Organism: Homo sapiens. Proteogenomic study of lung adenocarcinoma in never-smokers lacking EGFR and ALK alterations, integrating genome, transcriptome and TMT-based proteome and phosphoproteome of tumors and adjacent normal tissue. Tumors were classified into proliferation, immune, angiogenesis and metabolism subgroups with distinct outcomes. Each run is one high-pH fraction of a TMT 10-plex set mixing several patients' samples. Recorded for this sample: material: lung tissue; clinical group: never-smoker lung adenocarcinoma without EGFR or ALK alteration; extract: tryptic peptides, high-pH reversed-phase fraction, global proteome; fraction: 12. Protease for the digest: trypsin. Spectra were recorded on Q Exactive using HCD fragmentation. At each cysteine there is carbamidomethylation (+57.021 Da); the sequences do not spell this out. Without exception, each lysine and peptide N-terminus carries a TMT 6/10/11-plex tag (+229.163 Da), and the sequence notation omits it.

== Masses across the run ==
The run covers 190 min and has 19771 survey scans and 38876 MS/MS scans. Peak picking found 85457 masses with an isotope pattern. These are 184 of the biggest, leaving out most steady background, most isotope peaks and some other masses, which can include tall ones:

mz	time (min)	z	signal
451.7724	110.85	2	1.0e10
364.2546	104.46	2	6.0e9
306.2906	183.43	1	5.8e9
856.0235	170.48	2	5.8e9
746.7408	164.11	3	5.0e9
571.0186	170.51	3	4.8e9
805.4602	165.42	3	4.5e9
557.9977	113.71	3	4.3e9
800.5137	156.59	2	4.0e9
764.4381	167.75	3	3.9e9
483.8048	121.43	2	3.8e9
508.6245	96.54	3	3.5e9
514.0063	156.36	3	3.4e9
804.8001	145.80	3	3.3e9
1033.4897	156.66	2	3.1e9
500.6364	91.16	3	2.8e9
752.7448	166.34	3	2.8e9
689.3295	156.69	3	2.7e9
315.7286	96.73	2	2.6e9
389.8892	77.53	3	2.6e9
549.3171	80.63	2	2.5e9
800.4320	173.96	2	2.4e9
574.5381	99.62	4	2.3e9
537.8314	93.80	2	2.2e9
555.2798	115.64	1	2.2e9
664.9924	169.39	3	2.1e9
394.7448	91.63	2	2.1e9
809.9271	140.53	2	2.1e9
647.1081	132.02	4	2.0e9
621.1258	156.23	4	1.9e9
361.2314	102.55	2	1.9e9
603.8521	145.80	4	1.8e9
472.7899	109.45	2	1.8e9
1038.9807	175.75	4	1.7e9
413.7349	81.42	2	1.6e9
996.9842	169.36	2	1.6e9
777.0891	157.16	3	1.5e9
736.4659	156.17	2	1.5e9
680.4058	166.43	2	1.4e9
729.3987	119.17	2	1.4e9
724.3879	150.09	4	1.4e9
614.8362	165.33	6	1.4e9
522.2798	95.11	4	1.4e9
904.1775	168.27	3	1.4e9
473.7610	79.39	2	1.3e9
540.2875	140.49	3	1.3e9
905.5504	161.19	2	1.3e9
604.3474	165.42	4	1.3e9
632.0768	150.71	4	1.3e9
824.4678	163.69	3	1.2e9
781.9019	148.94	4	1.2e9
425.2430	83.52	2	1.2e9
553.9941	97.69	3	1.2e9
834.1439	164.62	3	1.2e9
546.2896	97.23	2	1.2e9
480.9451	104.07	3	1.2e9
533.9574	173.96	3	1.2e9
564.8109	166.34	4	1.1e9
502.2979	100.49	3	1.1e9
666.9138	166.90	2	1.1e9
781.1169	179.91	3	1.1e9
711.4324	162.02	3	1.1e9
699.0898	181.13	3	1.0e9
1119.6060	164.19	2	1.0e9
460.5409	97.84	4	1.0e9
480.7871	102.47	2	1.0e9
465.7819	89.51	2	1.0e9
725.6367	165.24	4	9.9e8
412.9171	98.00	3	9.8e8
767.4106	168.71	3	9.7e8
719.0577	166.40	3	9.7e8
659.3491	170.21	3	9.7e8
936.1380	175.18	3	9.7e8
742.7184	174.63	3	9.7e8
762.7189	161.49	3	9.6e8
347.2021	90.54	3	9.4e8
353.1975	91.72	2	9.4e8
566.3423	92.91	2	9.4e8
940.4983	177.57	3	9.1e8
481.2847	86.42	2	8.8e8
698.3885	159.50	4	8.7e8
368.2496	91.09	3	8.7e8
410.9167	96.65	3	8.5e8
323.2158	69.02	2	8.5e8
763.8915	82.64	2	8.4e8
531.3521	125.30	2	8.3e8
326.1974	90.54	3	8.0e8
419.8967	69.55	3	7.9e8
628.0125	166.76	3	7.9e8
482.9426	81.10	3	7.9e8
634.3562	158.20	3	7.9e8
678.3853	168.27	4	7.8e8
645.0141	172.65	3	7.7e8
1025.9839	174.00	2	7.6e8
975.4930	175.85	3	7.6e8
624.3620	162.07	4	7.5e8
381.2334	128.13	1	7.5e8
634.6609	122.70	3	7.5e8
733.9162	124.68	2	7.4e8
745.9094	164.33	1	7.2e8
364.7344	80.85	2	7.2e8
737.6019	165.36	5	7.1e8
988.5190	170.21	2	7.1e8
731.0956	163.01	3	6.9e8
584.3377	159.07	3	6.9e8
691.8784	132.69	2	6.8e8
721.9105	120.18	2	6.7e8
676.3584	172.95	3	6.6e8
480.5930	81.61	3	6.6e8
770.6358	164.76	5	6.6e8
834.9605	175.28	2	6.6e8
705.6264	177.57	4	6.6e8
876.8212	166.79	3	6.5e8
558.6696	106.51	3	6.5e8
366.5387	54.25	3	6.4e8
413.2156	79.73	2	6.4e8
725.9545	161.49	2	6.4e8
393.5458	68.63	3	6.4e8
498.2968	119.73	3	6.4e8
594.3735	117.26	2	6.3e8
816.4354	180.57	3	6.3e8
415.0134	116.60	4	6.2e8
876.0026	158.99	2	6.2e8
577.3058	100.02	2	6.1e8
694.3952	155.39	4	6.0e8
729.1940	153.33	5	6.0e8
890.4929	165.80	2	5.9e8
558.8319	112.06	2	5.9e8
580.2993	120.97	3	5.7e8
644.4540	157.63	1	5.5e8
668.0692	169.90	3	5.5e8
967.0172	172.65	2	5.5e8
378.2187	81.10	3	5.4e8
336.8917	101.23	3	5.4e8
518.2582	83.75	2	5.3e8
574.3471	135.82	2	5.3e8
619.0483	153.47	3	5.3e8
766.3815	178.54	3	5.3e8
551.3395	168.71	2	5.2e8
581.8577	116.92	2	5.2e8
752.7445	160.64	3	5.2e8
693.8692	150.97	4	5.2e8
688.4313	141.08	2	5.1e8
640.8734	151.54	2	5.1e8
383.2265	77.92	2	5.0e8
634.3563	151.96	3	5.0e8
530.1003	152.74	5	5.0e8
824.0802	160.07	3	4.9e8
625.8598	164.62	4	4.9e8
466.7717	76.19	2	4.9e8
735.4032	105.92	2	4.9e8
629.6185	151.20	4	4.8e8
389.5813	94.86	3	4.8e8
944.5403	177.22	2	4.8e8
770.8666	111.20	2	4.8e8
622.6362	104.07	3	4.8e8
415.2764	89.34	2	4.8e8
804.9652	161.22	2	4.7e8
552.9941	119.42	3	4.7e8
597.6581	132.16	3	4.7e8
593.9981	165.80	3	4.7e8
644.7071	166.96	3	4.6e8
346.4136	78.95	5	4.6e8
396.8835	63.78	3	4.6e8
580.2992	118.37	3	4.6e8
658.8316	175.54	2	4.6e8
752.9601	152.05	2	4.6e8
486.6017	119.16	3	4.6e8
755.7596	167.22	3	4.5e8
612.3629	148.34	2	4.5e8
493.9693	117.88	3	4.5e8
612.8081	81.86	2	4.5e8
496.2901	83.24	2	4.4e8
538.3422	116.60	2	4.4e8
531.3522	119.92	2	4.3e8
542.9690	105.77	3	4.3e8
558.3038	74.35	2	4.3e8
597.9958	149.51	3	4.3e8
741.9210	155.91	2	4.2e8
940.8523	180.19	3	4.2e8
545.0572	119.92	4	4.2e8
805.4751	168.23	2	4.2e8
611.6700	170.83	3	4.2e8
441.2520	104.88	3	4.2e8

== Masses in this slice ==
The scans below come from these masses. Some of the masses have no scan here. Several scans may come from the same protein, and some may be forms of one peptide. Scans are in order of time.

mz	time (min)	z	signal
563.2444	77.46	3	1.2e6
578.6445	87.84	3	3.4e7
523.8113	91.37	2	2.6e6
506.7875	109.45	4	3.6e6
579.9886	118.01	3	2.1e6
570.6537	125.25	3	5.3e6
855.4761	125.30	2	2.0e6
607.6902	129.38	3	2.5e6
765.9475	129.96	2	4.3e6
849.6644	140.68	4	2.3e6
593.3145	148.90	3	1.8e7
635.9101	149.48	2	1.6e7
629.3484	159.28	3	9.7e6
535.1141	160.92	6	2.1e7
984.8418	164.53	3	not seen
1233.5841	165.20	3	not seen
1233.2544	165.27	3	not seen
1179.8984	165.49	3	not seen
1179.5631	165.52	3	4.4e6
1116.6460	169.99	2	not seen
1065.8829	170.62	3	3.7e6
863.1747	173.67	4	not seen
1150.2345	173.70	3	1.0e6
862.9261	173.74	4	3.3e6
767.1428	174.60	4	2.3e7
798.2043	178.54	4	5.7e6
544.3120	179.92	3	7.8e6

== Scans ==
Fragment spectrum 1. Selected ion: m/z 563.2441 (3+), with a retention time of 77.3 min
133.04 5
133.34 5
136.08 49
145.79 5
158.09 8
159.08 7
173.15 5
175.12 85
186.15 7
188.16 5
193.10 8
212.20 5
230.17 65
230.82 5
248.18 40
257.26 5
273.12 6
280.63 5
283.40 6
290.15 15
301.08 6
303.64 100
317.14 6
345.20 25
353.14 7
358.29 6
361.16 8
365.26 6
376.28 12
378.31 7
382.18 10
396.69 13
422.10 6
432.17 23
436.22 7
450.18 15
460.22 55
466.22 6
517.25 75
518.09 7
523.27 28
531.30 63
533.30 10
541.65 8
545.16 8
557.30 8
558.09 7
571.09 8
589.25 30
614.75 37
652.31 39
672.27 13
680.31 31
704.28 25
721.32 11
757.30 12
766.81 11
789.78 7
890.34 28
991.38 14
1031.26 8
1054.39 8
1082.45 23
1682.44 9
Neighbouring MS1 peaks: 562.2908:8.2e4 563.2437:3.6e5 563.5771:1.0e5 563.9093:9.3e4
Interpretation: DDGYTGEDCRDR (99%)
From: Tenascin (TNC, P24821)
Peak identities: 133.04 (imm(C(cam))), 136.08 (imm(Y)), 158.09 (y1-17), 159.08 (int(TG)), 175.12 (y1), 230.17 (tag ion), 273.12 (y2-17), 290.15 (y2), 303.64 (y4^2), 317.14 (int(CR)), 345.20 (b1), 361.16 (y5^2), 432.17 (int(DCR)), 460.22 (b2), 517.25 (b3), 589.25 (y4-17), 614.75 (y10^2), 652.31 (a4), 672.27 (y11^2), 680.31 (b4), 704.28 (y5-17), 757.30 (b11^2), 890.34 (y7-17), 991.38 (y8-17), 1082.45 (b8)

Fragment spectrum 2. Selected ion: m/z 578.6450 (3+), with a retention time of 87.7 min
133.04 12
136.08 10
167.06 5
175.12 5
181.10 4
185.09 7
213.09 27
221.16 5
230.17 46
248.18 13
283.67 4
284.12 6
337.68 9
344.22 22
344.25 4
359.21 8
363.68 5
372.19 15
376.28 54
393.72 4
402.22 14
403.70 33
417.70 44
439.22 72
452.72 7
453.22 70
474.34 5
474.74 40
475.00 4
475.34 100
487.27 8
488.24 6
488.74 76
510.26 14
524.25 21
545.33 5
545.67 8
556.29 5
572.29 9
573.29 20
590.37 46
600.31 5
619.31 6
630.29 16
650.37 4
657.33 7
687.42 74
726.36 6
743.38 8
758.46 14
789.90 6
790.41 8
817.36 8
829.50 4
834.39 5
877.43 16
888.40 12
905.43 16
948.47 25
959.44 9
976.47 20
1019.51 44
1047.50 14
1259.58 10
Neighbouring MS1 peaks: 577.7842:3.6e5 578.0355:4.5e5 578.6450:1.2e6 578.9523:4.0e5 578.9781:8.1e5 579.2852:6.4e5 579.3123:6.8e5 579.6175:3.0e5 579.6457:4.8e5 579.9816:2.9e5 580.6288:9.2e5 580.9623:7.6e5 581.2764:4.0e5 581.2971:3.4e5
Interpretation: RACGCAAAPDVK (99%)
From: Tenascin (TNC, P24821)
Peak identities: 133.04 (imm(C(cam))), 185.09 (int(PD-28)), 213.09 (int(PD)), 230.17 (tag ion), 284.12 (int(APD)), 337.68 (b4^2), 344.22 (y4^2), 376.28 (y1), 417.70 (b5^2), 453.22 (b6^2), 475.34 (y2), 488.74 (b7^2), 524.25 (b8^2), 590.37 (y3), 600.31 (b3-17), 630.29 (b10^2), 657.33 (b4-17), 687.42 (y4), 758.46 (y5), 817.36 (b5-17), 829.50 (y6), 834.39 (b5), 877.43 (a6), 888.40 (b6-17), 905.43 (b6), 948.47 (a7), 959.44 (b7-17), 976.47 (b7), 1019.51 (a8), 1047.50 (b8), 1259.58 (b10)

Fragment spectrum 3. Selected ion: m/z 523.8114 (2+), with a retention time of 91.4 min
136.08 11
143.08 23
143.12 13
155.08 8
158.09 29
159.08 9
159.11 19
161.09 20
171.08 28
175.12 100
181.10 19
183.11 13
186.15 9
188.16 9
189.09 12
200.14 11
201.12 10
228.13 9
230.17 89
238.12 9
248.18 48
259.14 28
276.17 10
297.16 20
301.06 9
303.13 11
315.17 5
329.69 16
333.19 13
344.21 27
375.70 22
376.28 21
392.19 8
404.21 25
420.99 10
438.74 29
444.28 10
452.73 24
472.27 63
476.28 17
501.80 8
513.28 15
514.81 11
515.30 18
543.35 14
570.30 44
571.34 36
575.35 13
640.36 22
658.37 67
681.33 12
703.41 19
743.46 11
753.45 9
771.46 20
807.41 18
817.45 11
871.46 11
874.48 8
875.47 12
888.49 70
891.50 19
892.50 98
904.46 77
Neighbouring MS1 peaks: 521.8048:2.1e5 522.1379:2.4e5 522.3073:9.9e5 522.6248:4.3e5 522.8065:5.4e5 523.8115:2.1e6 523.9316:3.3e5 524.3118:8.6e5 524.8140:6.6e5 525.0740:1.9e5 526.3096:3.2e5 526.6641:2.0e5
Interpretation: NINSLTR (60%)
From: Basic helix-loop-helix domain-containing protein USF3 (USF3, Q68DE3), if the peptide is right
Peak identities: 158.09 (y1-17), 175.12 (y1), 230.17 (tag ion), 259.14 (y2-17), 276.17 (y2), 297.16 (int(INS-18)), 315.17 (int(INS)), 344.21 (b1), 476.28 (y4), 514.81 (parent-18^2), 515.30 (parent-17^2), 543.35 (a3), 571.34 (b3), 640.36 (b4-18), 658.37 (b4), 703.41 (y6), 743.46 (a5), 753.45 (b5-18), 771.46 (b5)

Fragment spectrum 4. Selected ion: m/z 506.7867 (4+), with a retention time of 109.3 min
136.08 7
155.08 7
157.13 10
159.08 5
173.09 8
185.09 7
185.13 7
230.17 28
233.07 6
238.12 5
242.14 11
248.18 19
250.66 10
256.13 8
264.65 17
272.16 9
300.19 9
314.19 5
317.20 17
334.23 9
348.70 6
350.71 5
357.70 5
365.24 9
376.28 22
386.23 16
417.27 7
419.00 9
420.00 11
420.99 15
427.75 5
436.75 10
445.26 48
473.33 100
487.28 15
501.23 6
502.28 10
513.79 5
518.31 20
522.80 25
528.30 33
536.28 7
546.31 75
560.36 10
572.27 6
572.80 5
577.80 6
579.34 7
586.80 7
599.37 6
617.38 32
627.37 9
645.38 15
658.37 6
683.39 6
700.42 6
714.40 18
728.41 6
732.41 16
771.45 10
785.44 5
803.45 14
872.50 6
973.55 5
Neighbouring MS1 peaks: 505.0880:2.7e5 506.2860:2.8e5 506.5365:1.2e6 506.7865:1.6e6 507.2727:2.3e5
Interpretation: SQTVSAIATTAM(ox)GSPK (90%)
From: Tenascin (TNC, P24821)
Peak identities: 155.08 (int(AT-18)), 157.13 (int(AI-28)), 159.08 (int(SA)), 173.09 (int(AT)), 185.09 (int(SP)), 185.13 (int(AI)), 230.17 (tag ion), 272.16 (int(SAI)), 300.19 (y4-18^2), 317.20 (b1), 376.28 (y1), 417.27 (a2), 445.26 (b2), 473.33 (y2), 502.28 (parent-18^4), 518.31 (a3), 528.30 (b3-18), 546.31 (b3), 560.36 (y3), 599.37 (y4-18), 617.38 (y4), 627.37 (b4-18), 645.38 (b4), 700.42 (y5-64), 714.40 (b5-18), 732.41 (b5), 771.45 (y6-64), 785.44 (b6-18), 803.45 (b6), 872.50 (y7-64), 973.55 (y8-64)

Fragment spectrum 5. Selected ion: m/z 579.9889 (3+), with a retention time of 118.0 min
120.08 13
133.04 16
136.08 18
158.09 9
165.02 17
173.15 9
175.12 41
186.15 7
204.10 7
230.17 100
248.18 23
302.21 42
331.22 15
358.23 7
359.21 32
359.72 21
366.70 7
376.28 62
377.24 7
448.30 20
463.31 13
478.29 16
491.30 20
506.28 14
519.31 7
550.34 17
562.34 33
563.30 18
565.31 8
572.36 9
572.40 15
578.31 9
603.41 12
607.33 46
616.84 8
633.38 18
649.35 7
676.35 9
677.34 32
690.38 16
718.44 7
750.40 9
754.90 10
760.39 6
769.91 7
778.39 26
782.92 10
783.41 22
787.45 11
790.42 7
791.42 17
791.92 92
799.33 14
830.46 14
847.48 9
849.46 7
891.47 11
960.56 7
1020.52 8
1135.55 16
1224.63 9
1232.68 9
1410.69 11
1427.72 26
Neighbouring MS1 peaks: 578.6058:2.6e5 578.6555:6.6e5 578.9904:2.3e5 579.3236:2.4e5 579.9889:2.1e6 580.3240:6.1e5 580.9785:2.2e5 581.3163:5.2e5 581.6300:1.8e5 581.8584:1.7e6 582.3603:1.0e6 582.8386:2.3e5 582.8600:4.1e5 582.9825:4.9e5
Interpretation: EFGNTLEDKAR (99%)
From: Apolipoprotein C-I (APOC1, P02654)
Peak identities: 120.08 (imm(F)), 158.09 (y1-17), 175.12 (y1), 230.17 (tag ion), 302.21 (y3^2), 331.22 (a1), 359.21 (b1), 359.72 (y4^2), 478.29 (a2), 506.28 (b2), 563.30 (b3), 603.41 (y3), 616.84 (y9^2), 649.35 (a4), 677.34 (b4), 690.38 (y10^2), 718.44 (y4), 750.40 (a5), 760.39 (b5-18), 778.39 (b5), 830.46 (y5-17), 847.48 (y5), 891.47 (b6), 960.56 (y6), 1020.52 (b7), 1135.55 (b8), 1232.68 (y9)

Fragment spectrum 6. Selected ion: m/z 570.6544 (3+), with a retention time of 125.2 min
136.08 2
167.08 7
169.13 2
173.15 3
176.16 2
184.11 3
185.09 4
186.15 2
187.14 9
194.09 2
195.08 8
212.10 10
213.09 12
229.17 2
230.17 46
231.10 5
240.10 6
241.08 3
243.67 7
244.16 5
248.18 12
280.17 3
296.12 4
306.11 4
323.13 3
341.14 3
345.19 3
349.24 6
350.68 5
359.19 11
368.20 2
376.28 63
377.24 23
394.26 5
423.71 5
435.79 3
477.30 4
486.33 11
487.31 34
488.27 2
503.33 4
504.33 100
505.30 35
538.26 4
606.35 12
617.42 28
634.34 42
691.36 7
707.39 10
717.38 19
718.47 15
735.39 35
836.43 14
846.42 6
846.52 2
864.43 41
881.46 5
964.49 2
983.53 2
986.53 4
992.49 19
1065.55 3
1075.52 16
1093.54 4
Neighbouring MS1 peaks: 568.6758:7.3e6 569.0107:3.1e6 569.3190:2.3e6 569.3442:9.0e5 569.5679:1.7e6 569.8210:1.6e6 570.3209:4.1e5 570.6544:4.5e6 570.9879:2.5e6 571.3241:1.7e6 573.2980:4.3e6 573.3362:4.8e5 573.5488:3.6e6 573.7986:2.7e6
Interpretation: FQETEQTIQK (99%)
From: EMILIN-2 (EMILIN2, Q9BXX0)
Peak identities: 213.09 (int(ET-18)), 230.17 (tag ion), 231.10 (int(ET)), 244.16 (y2-17^2), 349.24 (a1), 376.28 (y1), 377.24 (b1), 477.30 (a2), 486.33 (y2-18), 487.31 (y2-17), 488.27 (b2-17), 504.33 (y2), 505.30 (b2), 606.35 (a3), 617.42 (y3), 634.34 (b3), 707.39 (a4), 717.38 (b4-18), 718.47 (y4), 735.39 (b4), 836.43 (a5), 846.42 (b5-18), 846.52 (y5), 864.43 (b5), 964.49 (a6), 992.49 (b6), 1065.55 (a7), 1075.52 (b7-18), 1093.54 (b7)

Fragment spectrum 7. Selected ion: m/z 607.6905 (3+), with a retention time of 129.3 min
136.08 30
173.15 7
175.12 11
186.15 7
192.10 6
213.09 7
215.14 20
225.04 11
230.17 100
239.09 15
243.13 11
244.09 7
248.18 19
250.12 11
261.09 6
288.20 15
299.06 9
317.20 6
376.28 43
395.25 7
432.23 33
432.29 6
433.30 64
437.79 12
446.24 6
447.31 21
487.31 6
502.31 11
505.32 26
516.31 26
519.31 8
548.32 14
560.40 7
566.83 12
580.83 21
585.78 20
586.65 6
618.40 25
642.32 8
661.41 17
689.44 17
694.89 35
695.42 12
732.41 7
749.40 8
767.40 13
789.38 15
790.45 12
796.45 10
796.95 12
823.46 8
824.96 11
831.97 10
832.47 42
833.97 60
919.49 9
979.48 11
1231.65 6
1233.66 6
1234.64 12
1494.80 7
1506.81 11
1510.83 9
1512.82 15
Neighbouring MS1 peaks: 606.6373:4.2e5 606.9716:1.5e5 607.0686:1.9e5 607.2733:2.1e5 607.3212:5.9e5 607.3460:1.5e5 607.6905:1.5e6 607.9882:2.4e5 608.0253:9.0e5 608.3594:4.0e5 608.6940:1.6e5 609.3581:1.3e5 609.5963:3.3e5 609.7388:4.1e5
Interpretation: SDKLEELDGK (99%)
From: EMILIN-2 (EMILIN2, Q9BXX0)
Peak identities: 230.17 (tag ion), 317.20 (b1), 376.28 (y1), 395.25 (b3^2), 432.23 (b2), 433.30 (y2), 516.31 (b5^2), 548.32 (y3), 580.83 (b6^2), 661.41 (y4), 694.89 (b8^2), 695.42 (y8^2), 790.45 (y5), 919.49 (y6)

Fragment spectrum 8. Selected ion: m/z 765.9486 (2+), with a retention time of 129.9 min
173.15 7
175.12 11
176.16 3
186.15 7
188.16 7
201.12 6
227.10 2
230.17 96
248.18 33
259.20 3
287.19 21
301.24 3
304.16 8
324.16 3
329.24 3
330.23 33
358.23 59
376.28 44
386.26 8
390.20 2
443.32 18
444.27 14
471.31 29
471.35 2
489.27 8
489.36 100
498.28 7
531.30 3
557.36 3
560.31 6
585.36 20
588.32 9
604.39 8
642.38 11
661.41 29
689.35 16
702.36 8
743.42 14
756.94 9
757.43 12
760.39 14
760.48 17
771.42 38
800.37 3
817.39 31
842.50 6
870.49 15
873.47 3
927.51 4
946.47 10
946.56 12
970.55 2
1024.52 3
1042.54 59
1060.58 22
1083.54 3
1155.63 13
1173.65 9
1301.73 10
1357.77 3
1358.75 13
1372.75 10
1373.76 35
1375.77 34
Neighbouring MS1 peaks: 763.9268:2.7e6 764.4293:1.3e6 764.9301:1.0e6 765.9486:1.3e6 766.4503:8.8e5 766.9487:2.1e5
Interpretation: GAINGEVGDLK (99%)
From: EMILIN-2 (EMILIN2, Q9BXX0)
Peak identities: 230.17 (tag ion), 259.20 (a1), 287.19 (b1), 330.23 (a2), 358.23 (b2), 376.28 (y1), 443.32 (a3), 471.31 (b3), 489.36 (y2), 557.36 (a4), 585.36 (b4), 604.39 (y3), 642.38 (b5), 661.41 (y4), 743.42 (a6), 756.94 (parent-18^2), 757.43 (parent-17^2), 760.48 (y5), 771.42 (b6), 842.50 (a7), 870.49 (b7), 927.51 (b8), 1024.52 (b9-18), 1042.54 (b9), 1060.58 (y8), 1155.63 (b10)

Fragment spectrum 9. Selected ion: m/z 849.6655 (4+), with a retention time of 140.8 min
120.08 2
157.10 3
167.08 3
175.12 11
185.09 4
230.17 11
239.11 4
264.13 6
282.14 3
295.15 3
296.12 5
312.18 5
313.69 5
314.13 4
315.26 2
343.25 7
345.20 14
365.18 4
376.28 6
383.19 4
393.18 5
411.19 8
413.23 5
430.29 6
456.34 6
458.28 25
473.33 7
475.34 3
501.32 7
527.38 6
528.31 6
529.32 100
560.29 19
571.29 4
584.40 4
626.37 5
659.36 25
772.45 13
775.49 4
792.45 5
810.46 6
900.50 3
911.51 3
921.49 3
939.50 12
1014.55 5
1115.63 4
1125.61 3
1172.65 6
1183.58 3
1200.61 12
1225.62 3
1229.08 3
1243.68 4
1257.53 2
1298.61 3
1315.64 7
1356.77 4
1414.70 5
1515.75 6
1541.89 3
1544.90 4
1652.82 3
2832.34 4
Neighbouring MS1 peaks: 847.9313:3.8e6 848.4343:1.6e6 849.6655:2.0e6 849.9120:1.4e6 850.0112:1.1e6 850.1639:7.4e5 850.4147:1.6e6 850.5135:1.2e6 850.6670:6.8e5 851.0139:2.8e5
Interpretation: DLAPPSEPSESFQEHTVDGENQIVFTHR (99%)
From: Tenascin (TNC, P24821)
Peak identities: 120.08 (imm(F)), 157.10 (int(PS-28)), 167.08 (int(PS-18)), 175.12 (y1), 185.09 (int(PS)), 230.17 (tag ion), 239.11 (int(HT)), 264.13 (int(PPS-18)), 282.14 (int(PPS)), 295.15 (y2-17), 296.12 (int(PSE-18)), 312.18 (y2), 314.13 (int(PSE)), 345.20 (b1), 411.19 (int(PPSE)), 413.23 (y3), 430.29 (a2), 458.28 (b2), 501.32 (a3), 529.32 (b3), 560.29 (y4), 626.37 (b4), 659.36 (y5), 772.45 (y6), 792.45 (b6-18), 810.46 (b6), 900.50 (y7), 911.51 (a7), 921.49 (b7-18), 939.50 (b7), 1014.55 (y8), 1183.58 (y10-17), 1200.61 (y10), 1229.08 (y21^2), 1298.61 (y11-17), 1315.64 (y11), 1414.70 (y12), 1515.75 (y13), 1652.82 (y14)
Looks chimeric with: ILAGPAGDSNVVK/2 at m/z 850.01, with 376.28 (y1), 456.34 (b2), 475.34 (y2), 527.38 (b3), 584.40 (b4), 775.49 (y5), 1115.63 (y9), 1125.61 (b10), 1172.65 (y10), 1356.77 (y12)

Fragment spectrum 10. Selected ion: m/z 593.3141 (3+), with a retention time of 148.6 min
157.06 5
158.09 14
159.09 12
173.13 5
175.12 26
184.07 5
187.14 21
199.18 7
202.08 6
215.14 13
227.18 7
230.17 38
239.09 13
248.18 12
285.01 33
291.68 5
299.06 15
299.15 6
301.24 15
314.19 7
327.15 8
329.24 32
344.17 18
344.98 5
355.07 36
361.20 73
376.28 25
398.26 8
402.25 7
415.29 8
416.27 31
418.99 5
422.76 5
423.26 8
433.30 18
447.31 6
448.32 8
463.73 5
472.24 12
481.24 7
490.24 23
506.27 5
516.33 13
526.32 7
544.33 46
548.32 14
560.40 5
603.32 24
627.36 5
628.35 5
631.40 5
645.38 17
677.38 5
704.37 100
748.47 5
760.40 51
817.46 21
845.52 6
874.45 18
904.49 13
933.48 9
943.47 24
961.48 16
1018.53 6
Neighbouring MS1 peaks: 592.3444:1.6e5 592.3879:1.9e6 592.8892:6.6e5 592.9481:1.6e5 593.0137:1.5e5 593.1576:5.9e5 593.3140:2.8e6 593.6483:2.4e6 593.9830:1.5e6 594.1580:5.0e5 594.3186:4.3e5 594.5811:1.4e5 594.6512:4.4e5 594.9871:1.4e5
Interpretation: VSQTDNSITLEWR (99%)
From: Tenascin (TNC, P24821)
Peak identities: 158.09 (y1-17), 159.09 (imm(W)), 175.12 (y1), 184.07 (int(NS-18)), 187.14 (int(IT-28)), 202.08 (int(NS)), 215.14 (int(IT)), 230.17 (tag ion), 301.24 (a1), 329.24 (b1), 344.17 (y2-17), 361.20 (y2), 398.26 (b2-18), 416.27 (b2), 490.24 (y3), 516.33 (a3), 526.32 (b3-18), 544.33 (b3), 603.32 (y4), 627.36 (b4-18), 628.35 (b4-17), 645.38 (b4), 704.37 (y5), 760.40 (b5), 817.46 (y6), 874.45 (b6), 904.49 (y7), 933.48 (a7), 943.47 (b7-18), 961.48 (b7), 1018.53 (y8)

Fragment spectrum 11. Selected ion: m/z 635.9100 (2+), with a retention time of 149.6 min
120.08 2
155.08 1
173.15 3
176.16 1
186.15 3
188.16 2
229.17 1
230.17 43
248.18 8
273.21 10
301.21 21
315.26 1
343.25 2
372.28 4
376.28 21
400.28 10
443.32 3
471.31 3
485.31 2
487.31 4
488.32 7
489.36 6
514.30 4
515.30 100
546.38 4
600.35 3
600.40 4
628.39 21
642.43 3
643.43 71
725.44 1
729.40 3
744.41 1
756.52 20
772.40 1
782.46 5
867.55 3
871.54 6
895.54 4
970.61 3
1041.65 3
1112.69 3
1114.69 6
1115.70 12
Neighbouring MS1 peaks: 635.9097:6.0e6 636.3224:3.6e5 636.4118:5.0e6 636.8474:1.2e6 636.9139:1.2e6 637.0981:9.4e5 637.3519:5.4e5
Interpretation: AVDIPGLK (99%)
From: Tenascin (TNC, P24821)
Peak identities: 155.08 (int(PG)), 230.17 (tag ion), 273.21 (a1), 301.21 (b1), 372.28 (a2), 376.28 (y1), 400.28 (b2), 487.31 (a3), 489.36 (y2), 515.30 (b3), 546.38 (y3), 628.39 (b4), 643.43 (y4), 725.44 (b5), 756.52 (y5), 782.46 (b6), 867.55 (a7), 871.54 (y6), 895.54 (b7), 970.61 (y7)

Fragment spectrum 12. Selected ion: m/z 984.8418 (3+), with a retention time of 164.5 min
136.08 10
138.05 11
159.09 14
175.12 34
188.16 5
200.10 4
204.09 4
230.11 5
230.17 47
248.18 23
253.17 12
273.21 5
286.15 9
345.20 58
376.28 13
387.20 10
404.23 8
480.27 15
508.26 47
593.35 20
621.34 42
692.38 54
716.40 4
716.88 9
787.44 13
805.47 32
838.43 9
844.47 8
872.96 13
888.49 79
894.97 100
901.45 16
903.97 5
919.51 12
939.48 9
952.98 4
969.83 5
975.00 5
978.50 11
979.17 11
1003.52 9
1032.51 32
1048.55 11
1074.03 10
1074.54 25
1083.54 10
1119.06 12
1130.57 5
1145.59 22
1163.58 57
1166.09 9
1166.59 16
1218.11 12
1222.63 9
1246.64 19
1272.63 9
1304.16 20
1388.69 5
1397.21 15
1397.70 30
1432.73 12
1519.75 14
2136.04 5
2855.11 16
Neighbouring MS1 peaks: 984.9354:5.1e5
Interpretation: DYIALNEDLRSWTAADTAAQITQR at M+1 (99%)
From: HLA class I histocompatibility antigen, B alpha chain (HLA-B, P01889) (or a close relative)
Peak identities: 136.08 (imm(Y)), 159.09 (imm(W)), 175.12 (y1), 200.10 (int(AQ)), 230.11 (int(TQ)), 230.17 (tag ion), 286.15 (y2-17), 345.20 (b1), 387.20 (y3-17), 404.23 (y3), 480.27 (a2), 508.26 (b2), 593.35 (a3), 621.34 (b3), 692.38 (b4), 716.40 (y6), 716.88 (b10^2), 787.44 (y7), 805.47 (b5), 838.43 (y15^2), 888.49 (y8), 894.97 (y16^2), 903.97 (b13^2), 919.51 (b6), 939.48 (b14^2), 975.00 (b15^2), 978.50 (parent-18^3), 1003.52 (y9), 1032.51 (b16^2), 1048.55 (b7), 1074.03 (y19^2), 1074.54 (y10), 1130.57 (y20^2), 1145.59 (y11), 1163.58 (b8), 1166.09 (y21^2), 1166.59 (y21^2 isotope), 1218.11 (b20^2), 1222.63 (y22^2), 1246.64 (y12), 1304.16 (y23^2), 1432.73 (y13), 1519.75 (y14)

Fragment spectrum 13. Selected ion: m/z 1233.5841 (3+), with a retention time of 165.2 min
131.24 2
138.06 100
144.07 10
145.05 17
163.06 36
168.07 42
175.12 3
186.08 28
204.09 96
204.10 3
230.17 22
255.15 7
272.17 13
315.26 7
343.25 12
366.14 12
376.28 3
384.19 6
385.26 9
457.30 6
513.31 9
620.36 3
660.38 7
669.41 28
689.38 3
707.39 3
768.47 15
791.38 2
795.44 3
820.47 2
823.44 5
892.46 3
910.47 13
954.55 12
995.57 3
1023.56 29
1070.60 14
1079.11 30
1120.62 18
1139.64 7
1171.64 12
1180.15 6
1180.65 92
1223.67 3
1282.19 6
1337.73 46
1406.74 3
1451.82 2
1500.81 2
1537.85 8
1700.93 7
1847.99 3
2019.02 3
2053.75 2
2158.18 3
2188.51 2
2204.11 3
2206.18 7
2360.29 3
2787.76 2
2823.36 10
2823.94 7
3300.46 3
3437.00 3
Interpretation: LN(HexNAc2Hex7)YSLPTGQWVGVQLPR at M+1 (90%)
From: Tenascin (TNC, P24821)
Peak identities: 138.06 (ox HexNAc fragment), 144.07 (ox HexNAc fragment), 168.07 (ox HexNAc-2H2O), 175.12 (y1), 186.08 (ox HexNAc-H2O), 204.09 (ox HexNAc), 230.17 (tag ion), 255.15 (y2-17), 272.17 (y2), 315.26 (a1), 343.25 (b1), 366.14 (ox HexHexNAc), 384.19 (int(PTGQ)), 385.26 (y3), 457.30 (b2), 513.31 (y4), 620.36 (b3), 669.41 (y6), 689.38 (b4-18), 707.39 (b4), 768.47 (y7), 954.55 (y8), 1079.11 (Y0^2), 1139.64 (y10), 1180.65 (Y1^2), 1282.19 (Y2^2), 1337.73 (y12), 1537.85 (y14), 1700.93 (y15), 2360.29 (Y1)

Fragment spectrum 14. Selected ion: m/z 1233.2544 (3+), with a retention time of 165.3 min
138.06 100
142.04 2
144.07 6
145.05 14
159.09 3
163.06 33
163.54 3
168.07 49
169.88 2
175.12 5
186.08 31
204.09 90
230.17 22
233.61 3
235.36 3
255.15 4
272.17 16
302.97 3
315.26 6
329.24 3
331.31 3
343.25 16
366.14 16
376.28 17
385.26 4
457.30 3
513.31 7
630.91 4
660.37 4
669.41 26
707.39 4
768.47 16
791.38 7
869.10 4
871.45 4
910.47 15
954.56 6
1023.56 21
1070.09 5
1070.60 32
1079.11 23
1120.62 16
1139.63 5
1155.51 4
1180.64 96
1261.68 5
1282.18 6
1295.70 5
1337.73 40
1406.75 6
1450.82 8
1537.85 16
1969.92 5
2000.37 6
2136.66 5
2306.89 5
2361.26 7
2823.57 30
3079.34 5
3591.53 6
Interpretation: LN(HexNAc2Hex7)YSLPTGQWVGVQLPR (90%)
From: Tenascin (TNC, P24821)
Peak identities: 138.06 (ox HexNAc fragment), 144.07 (ox HexNAc fragment), 159.09 (imm(W)), 168.07 (ox HexNAc-2H2O), 175.12 (y1), 186.08 (ox HexNAc-H2O), 204.09 (ox HexNAc), 230.17 (tag ion), 255.15 (y2-17), 272.17 (y2), 315.26 (a1), 343.25 (b1), 366.14 (ox HexHexNAc), 385.26 (y3), 457.30 (b2), 513.31 (y4), 660.37 (y12-18^2), 669.41 (y6), 707.39 (b4), 768.47 (y7), 954.56 (y8), 1079.11 (Y0^2), 1139.63 (y10), 1180.64 (Y1^2), 1282.18 (Y2^2), 1337.73 (y12), 1450.82 (y13), 1537.85 (y14)

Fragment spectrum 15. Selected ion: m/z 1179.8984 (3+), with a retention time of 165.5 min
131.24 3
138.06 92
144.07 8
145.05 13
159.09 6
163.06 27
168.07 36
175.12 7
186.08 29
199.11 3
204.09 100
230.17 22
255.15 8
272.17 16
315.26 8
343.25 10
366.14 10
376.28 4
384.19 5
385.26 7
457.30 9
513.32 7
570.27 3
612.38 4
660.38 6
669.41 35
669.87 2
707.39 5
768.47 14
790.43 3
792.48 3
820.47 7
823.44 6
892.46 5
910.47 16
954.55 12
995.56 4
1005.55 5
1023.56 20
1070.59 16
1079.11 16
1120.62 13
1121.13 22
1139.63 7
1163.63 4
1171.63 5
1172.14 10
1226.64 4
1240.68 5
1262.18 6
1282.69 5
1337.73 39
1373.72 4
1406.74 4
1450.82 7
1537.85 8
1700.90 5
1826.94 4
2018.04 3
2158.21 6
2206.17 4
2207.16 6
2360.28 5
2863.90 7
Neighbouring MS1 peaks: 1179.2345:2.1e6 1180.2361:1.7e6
Interpretation: LN(HexNAc2Hex6)YSLPTGQWVGVQLPR at M+2 (90%)
From: Tenascin (TNC, P24821)
Peak identities: 138.06 (ox HexNAc fragment), 144.07 (ox HexNAc fragment), 159.09 (imm(W)), 168.07 (ox HexNAc-2H2O), 175.12 (y1), 186.08 (ox HexNAc-H2O), 199.11 (int(PT)), 204.09 (ox HexNAc), 230.17 (tag ion), 255.15 (y2-17), 272.17 (y2), 315.26 (a1), 343.25 (b1), 366.14 (ox HexHexNAc), 384.19 (int(PTGQ)), 385.26 (y3), 457.30 (b2), 513.32 (y4), 570.27 (int(PTGQW)), 612.38 (y5), 669.41 (y6), 707.39 (b4), 768.47 (y7), 792.48 (a5), 820.47 (b5), 954.55 (y8), 1079.11 (Y0^2), 1139.63 (y10), 1240.68 (y11), 1337.73 (y12), 1450.82 (y13), 1537.85 (y14), 1700.90 (y15), 2360.28 (Y1)

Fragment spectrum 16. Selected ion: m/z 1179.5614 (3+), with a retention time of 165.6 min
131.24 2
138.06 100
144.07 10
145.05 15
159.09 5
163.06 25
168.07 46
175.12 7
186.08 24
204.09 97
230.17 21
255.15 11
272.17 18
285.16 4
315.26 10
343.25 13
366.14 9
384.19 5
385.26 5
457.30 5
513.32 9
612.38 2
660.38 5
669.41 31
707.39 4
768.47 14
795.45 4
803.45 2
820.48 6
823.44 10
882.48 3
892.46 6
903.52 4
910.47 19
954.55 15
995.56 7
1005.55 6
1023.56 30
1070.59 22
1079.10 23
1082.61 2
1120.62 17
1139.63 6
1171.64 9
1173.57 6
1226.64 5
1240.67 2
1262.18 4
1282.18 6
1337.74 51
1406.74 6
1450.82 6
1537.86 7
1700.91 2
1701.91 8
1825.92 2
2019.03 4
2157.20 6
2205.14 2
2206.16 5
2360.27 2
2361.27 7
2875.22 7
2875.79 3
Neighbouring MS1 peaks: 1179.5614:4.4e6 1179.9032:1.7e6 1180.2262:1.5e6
Interpretation: LN(HexNAc2Hex6)YSLPTGQWVGVQLPR at M+1 (90%)
From: Tenascin (TNC, P24821)
Peak identities: 138.06 (ox HexNAc fragment), 144.07 (ox HexNAc fragment), 159.09 (imm(W)), 168.07 (ox HexNAc-2H2O), 175.12 (y1), 186.08 (ox HexNAc-H2O), 204.09 (ox HexNAc), 230.17 (tag ion), 255.15 (y2-17), 272.17 (y2), 285.16 (int(GVQ)), 315.26 (a1), 343.25 (b1), 366.14 (ox HexHexNAc), 384.19 (int(PTGQ)), 385.26 (y3), 457.30 (b2), 513.32 (y4), 612.38 (y5), 669.41 (y6), 707.39 (b4), 768.47 (y7), 803.45 (b5-17), 820.48 (b5), 954.55 (y8), 1079.10 (Y0^2), 1082.61 (y9), 1139.63 (y10), 1240.67 (y11), 1282.18 (Y2^2), 1337.74 (y12), 1450.82 (y13), 1537.86 (y14), 1700.91 (y15), 1701.91 (y15 isotope), 2157.20 (Y0), 2360.27 (Y1), 2361.27 (Y1 isotope)

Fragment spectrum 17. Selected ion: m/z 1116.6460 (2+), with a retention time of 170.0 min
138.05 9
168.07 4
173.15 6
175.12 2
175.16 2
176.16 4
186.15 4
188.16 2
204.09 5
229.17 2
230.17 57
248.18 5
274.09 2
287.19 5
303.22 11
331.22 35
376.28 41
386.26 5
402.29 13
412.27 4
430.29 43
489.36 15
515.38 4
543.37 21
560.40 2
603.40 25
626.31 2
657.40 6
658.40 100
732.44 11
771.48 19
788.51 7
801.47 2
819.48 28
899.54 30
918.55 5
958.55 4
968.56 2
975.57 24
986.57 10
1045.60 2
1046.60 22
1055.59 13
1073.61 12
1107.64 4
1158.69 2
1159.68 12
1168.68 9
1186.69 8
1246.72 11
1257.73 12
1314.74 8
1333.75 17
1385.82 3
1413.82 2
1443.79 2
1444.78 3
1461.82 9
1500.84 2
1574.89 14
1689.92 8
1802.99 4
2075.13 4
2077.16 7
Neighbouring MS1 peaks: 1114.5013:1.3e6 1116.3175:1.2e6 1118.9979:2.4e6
Interpretation: TVLDLQSSLAGVSENLK (99%)
From: EMILIN-2 (EMILIN2, Q9BXX0)
Peak identities: 230.17 (tag ion), 303.22 (a1), 331.22 (b1), 376.28 (y1), 402.29 (a2), 412.27 (b2-18), 430.29 (b2), 489.36 (y2), 515.38 (a3), 543.37 (b3), 603.40 (y3), 658.40 (b4), 732.44 (y4), 771.48 (b5), 801.47 (y5-18), 819.48 (y5), 899.54 (b6), 918.55 (y6), 968.56 (b7-18), 975.57 (y7), 986.57 (b7), 1045.60 (a8), 1046.60 (y8), 1055.59 (b8-18), 1073.61 (b8), 1107.64 (parent-18^2), 1158.69 (a9), 1159.68 (y9), 1168.68 (b9-18), 1186.69 (b9), 1246.72 (y10), 1257.73 (b10), 1314.74 (b11), 1333.75 (y11), 1385.82 (a12), 1413.82 (b12), 1443.79 (y12-18), 1444.78 (y12-17), 1461.82 (y12), 1500.84 (b13), 1574.89 (y13), 1689.92 (y14), 1802.99 (y15)

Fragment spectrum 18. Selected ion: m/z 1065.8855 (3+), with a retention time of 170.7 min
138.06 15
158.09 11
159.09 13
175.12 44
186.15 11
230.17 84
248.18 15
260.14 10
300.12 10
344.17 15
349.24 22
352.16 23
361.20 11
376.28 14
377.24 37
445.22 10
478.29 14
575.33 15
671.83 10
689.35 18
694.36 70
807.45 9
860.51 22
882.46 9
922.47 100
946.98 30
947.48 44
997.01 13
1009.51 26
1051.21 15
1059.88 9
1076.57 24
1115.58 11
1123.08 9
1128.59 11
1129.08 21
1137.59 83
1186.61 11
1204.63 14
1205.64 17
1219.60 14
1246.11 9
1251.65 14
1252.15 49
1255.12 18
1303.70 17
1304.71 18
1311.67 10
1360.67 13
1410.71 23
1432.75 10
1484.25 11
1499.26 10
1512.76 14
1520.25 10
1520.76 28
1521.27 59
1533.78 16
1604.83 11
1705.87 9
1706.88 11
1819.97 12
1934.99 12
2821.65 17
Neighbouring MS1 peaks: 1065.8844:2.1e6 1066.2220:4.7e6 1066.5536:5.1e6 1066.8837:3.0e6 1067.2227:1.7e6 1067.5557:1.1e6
Interpretation: FTTDLDSPRDLTATEVQSETALLTWR (99%)
From: Tenascin (TNC, P24821)
Peak identities: 158.09 (y1-17), 159.09 (imm(W)), 175.12 (y1), 230.17 (tag ion), 300.12 (int(DSP)), 344.17 (y2-17), 349.24 (a1), 361.20 (y2), 377.24 (b1), 445.22 (y3-17), 478.29 (b2), 575.33 (y4), 689.35 (b10^2), 694.36 (b4), 807.45 (b5), 860.51 (y7), 882.46 (b14^2), 922.47 (b6), 946.98 (b15^2), 947.48 (b15^2 isotope), 1009.51 (b7), 1059.88 (parent-18^3), 1076.57 (y9), 1128.59 (y20-18^2), 1129.08 (y20-17^2), 1137.59 (y20^2), 1186.61 (y10-18), 1204.63 (y10), 1205.64 (y10 isotope), 1246.11 (b21-17^2), 1251.65 (y22^2), 1303.70 (y11), 1304.71 (y11 isotope), 1432.75 (y12), 1533.78 (y13), 1604.83 (y14), 1705.87 (y15), 1706.88 (y15 isotope)

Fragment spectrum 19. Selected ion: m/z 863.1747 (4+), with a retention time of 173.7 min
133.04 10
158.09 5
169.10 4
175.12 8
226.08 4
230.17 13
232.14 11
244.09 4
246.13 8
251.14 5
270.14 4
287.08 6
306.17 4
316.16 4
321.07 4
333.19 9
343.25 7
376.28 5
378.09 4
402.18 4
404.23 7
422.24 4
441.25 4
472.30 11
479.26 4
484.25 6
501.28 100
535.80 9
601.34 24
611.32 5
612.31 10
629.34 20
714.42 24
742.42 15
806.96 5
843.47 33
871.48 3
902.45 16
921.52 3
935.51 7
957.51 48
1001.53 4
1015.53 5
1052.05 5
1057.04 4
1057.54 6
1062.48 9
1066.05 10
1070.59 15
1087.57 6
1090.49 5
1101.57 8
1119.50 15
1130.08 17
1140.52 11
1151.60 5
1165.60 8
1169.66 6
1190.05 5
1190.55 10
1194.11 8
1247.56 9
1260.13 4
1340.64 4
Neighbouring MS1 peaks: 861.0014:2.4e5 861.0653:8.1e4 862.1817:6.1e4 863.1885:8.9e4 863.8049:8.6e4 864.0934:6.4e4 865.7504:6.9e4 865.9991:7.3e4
Interpretation: LEELENLVSSLREQCTAGAGCCLQPATGR at M+1 (99%)
From: Tenascin (TNC, P24821)
Peak identities: 133.04 (imm(C(cam))), 158.09 (y1-17), 169.10 (int(PA)), 175.12 (y1), 226.08 (int(EN-18)), 230.17 (tag ion), 232.14 (y2), 244.09 (int(EN)), 251.14 (y5^2), 270.14 (int(PAT)), 306.17 (y6-18^2), 316.16 (y3-17), 321.07 (int(CC)), 333.19 (y3), 343.25 (b1), 378.09 (int(GCC)), 402.18 (int(CLQ)), 404.23 (y4), 472.30 (b2), 484.25 (y5-17), 501.28 (y5), 601.34 (b3), 611.32 (y6-18), 612.31 (y6-17), 629.34 (y6), 714.42 (b4), 742.42 (y7), 806.96 (b12^2), 843.47 (b5), 871.48 (b13^2), 902.45 (y8), 935.51 (b14^2), 957.51 (b6), 1015.53 (b15^2), 1057.04 (b16-18^2), 1057.54 (b16-17^2), 1062.48 (y9), 1066.05 (b16^2), 1070.59 (b7), 1101.57 (b17^2), 1119.50 (y10), 1130.08 (b18^2), 1140.52 (y21^2), 1165.60 (b19^2), 1169.66 (b8), 1190.05 (y22^2), 1190.55 (y11), 1194.11 (b20^2), 1247.56 (y12)

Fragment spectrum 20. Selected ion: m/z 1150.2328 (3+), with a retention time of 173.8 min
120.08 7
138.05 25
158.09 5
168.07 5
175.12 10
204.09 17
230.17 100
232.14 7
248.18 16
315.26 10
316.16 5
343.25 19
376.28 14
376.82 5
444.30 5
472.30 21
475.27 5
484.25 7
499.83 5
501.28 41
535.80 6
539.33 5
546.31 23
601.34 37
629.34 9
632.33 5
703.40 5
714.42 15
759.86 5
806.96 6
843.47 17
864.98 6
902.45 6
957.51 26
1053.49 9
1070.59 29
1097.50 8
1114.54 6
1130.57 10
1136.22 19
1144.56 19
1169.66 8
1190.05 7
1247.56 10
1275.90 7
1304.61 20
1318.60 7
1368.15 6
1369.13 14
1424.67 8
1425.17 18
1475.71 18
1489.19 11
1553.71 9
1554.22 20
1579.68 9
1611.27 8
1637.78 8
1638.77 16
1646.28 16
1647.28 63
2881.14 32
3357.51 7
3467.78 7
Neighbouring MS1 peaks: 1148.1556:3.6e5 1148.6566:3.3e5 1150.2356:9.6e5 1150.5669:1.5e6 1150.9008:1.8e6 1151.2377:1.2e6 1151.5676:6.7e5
Interpretation: LEELENLVSSLREQCTAGAGCCLQPATGR (99%)
From: Tenascin (TNC, P24821)
Peak identities: 158.09 (y1-17), 175.12 (y1), 230.17 (tag ion), 232.14 (y2), 315.26 (a1), 316.16 (y3-17), 343.25 (b1), 444.30 (a2), 472.30 (b2), 484.25 (y5-17), 501.28 (y5), 601.34 (b3), 629.34 (y6), 714.42 (b4), 806.96 (b12^2), 843.47 (b5), 902.45 (y8), 957.51 (b6), 1053.49 (y19^2), 1070.59 (b7), 1144.56 (parent-17^3), 1169.66 (b8), 1190.05 (y22^2), 1247.56 (y12), 1318.60 (y13), 1424.67 (y26^2), 1425.17 (y26^2 isotope), 1489.19 (y27^2), 1553.71 (y28^2), 1554.22 (y28^2 isotope), 1579.68 (y15), 1637.78 (b28^2)

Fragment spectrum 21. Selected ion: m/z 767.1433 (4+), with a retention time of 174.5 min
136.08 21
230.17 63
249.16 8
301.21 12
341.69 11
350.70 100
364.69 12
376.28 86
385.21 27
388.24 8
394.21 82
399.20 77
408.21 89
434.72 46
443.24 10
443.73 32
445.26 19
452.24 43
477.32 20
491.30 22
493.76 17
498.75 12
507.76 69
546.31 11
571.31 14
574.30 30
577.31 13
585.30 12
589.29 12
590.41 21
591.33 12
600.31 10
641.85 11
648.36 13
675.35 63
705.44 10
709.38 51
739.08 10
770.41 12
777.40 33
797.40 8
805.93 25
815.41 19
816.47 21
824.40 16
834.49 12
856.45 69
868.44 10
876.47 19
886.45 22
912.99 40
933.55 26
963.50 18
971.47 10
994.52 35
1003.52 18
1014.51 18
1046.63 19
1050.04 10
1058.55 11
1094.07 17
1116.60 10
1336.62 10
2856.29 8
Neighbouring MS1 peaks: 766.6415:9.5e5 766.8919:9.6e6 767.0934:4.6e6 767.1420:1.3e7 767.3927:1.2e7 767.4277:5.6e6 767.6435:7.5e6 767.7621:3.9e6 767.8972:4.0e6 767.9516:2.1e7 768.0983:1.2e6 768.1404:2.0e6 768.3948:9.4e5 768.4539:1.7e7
Interpretation: ASGEM(ox)ASAQYITAALRDLFDSMDK (90%)
From: Ubiquitin carboxyl-terminal hydrolase 14 (USP14, P54578)
Peak identities: 136.08 (imm(Y)), 230.17 (tag ion), 301.21 (b1), 376.28 (y1), 388.24 (b2), 445.26 (b3), 491.30 (y2), 546.31 (a4), 574.30 (b4), 709.38 (y4), 770.41 (y11^2), 805.93 (y12^2), 815.41 (b7-64), 824.40 (y5), 856.45 (y13^2), 886.45 (b8-64), 912.99 (y14^2), 971.47 (y6), 994.52 (y15^2), 1014.51 (b9-64), 1050.04 (y16-17^2), 1058.55 (y16^2), 1094.07 (y17^2)

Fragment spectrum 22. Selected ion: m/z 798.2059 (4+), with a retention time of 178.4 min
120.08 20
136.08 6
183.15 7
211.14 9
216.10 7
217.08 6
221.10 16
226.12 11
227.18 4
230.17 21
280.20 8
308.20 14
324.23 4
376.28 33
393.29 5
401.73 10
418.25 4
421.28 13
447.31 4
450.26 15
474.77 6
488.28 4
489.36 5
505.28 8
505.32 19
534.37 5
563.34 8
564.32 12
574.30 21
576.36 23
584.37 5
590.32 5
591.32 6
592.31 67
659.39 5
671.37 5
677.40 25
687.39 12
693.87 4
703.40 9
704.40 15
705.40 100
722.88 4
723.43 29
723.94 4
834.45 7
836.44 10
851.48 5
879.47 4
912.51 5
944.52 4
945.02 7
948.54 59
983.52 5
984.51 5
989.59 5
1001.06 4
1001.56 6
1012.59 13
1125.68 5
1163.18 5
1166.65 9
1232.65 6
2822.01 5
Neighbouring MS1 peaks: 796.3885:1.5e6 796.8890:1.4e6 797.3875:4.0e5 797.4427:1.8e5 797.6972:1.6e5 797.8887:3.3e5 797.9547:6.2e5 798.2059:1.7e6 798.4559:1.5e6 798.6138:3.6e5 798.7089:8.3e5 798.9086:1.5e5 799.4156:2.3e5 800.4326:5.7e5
Interpretation: TSSSIPPIILLQFLHM(ox)AFPQFAEK (90%)
From: Ubiquitin carboxyl-terminal hydrolase 14 (USP14, P54578)
Peak identities: 120.08 (imm(F)), 183.15 (int(IP-28)), 211.14 (int(IP)), 226.12 (int(PQ)), 227.18 (int(II)), 230.17 (tag ion), 308.20 (int(IPP)), 324.23 (int(PII)), 376.28 (y1), 418.25 (b2), 421.28 (int(IPPI)), 474.77 (y6^2), 505.28 (b3), 505.32 (y2), 534.37 (int(PPIIL)), 564.32 (a4), 574.30 (b4-18), 576.36 (y3), 592.31 (b4), 677.40 (a5), 687.39 (b5-18), 705.40 (b5), 723.43 (y4), 851.48 (y5), 948.54 (y6), 1012.59 (b8), 1125.68 (b9), 1166.65 (y8)

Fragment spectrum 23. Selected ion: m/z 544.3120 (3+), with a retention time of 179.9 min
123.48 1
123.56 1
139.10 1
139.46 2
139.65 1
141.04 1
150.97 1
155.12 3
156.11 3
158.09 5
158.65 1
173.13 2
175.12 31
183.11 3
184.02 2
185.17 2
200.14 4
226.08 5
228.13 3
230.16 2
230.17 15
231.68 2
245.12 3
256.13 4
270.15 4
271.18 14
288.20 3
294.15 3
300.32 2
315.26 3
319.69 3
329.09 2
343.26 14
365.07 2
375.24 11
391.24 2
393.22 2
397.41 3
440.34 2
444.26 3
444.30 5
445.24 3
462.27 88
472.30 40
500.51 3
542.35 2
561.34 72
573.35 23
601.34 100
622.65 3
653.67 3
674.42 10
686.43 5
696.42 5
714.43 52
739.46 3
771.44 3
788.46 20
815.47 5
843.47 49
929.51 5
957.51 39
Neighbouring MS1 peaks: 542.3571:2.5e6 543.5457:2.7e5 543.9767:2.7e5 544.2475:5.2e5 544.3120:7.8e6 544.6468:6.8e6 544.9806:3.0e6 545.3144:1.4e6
Compared with scan 20, the neutral mass is about 1817.76 Da lighter. Shared peaks include scan 20's b1, b2, b3, b4, b5, b6 and y1.
Interpretation: LEELENLVSSLR (99%)
From: Tenascin (TNC, P24821)
Peak identities: 158.09 (y1-17), 175.12 (y1), 200.14 (int(NL-28)), 228.13 (int(NL)), 230.17 (tag ion), 271.18 (y2-17), 288.20 (y2), 315.26 (a1), 343.26 (b1), 375.24 (y3), 444.26 (y4-18), 444.30 (a2), 445.24 (y4-17), 462.27 (y4), 472.30 (b2), 561.34 (y5), 573.35 (a3), 601.34 (b3), 674.42 (y6), 686.43 (a4), 696.42 (b4-18), 714.43 (b4), 771.44 (y7-17), 788.46 (y7), 815.47 (a5), 843.47 (b5), 929.51 (a6), 957.51 (b6)

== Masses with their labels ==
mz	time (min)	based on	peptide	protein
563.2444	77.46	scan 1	DDGYTGEDCRDR	TNC
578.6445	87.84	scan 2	RACGCAAAPDVK	TNC
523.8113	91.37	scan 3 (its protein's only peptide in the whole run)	NINSLTR (uncertain)	USF3, if the peptide is right (rests on one peptide)
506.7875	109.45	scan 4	SQTVSAIATTAM(ox)GSPK	TNC
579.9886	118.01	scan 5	EFGNTLEDKAR	APOC1
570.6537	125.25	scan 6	FQETEQTIQK	EMILIN2
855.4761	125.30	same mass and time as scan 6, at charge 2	FQETEQTIQK	EMILIN2
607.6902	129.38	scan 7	SDKLEELDGK	EMILIN2
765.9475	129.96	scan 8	GAINGEVGDLK	EMILIN2
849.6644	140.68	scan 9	DLAPPSEPSESFQEHTVDGENQIVFTHR	TNC
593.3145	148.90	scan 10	VSQTDNSITLEWR	TNC
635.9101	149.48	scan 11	AVDIPGLK	TNC
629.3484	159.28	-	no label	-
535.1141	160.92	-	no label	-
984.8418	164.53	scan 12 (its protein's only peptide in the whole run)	DYIALNEDLRSWTAADTAAQITQR at M+1	HLA-B (or a close relative) (rests on one peptide)
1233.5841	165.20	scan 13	LN(HexNAc2Hex7)YSLPTGQWVGVQLPR at M+1	TNC
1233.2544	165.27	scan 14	LN(HexNAc2Hex7)YSLPTGQWVGVQLPR	TNC
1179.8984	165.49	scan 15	LN(HexNAc2Hex6)YSLPTGQWVGVQLPR at M+2	TNC
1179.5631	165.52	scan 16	LN(HexNAc2Hex6)YSLPTGQWVGVQLPR at M+1	TNC
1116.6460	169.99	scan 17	TVLDLQSSLAGVSENLK	EMILIN2
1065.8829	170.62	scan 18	FTTDLDSPRDLTATEVQSETALLTWR	TNC
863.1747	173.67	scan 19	LEELENLVSSLREQCTAGAGCCLQPATGR at M+1	TNC
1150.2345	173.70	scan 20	LEELENLVSSLREQCTAGAGCCLQPATGR	TNC
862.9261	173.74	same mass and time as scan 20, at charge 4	LEELENLVSSLREQCTAGAGCCLQPATGR	TNC
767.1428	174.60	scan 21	ASGEM(ox)ASAQYITAALRDLFDSMDK	USP14
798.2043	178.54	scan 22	TSSSIPPIILLQFLHM(ox)AFPQFAEK	USP14
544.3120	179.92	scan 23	LEELENLVSSLR	TNC

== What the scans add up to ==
- Scans 1, 2, 4, 9, 10, 11, 13, 14, 15, 16, 18, 19, 20 and 23: 10 peptides of Tenascin (TNC, P24821). These scans cover residues 76-103, 109-120, 126-154, 488-499, 902-914, 1017-1033, 1128-1135, 1699-1714 and 1883-1908 of its 2201 residues.
- Scans 6, 7, 8 and 17: 4 peptides of EMILIN-2 (EMILIN2, Q9BXX0). These scans cover residues 197-213, 277-286, 477-487 and 594-603 of its 1053 residues.
- Scans 21 and 22: 2 peptides of Ubiquitin carboxyl-terminal hydrolase 14 (USP14, P54578). These scans cover residues 142-189 of its 494 residues.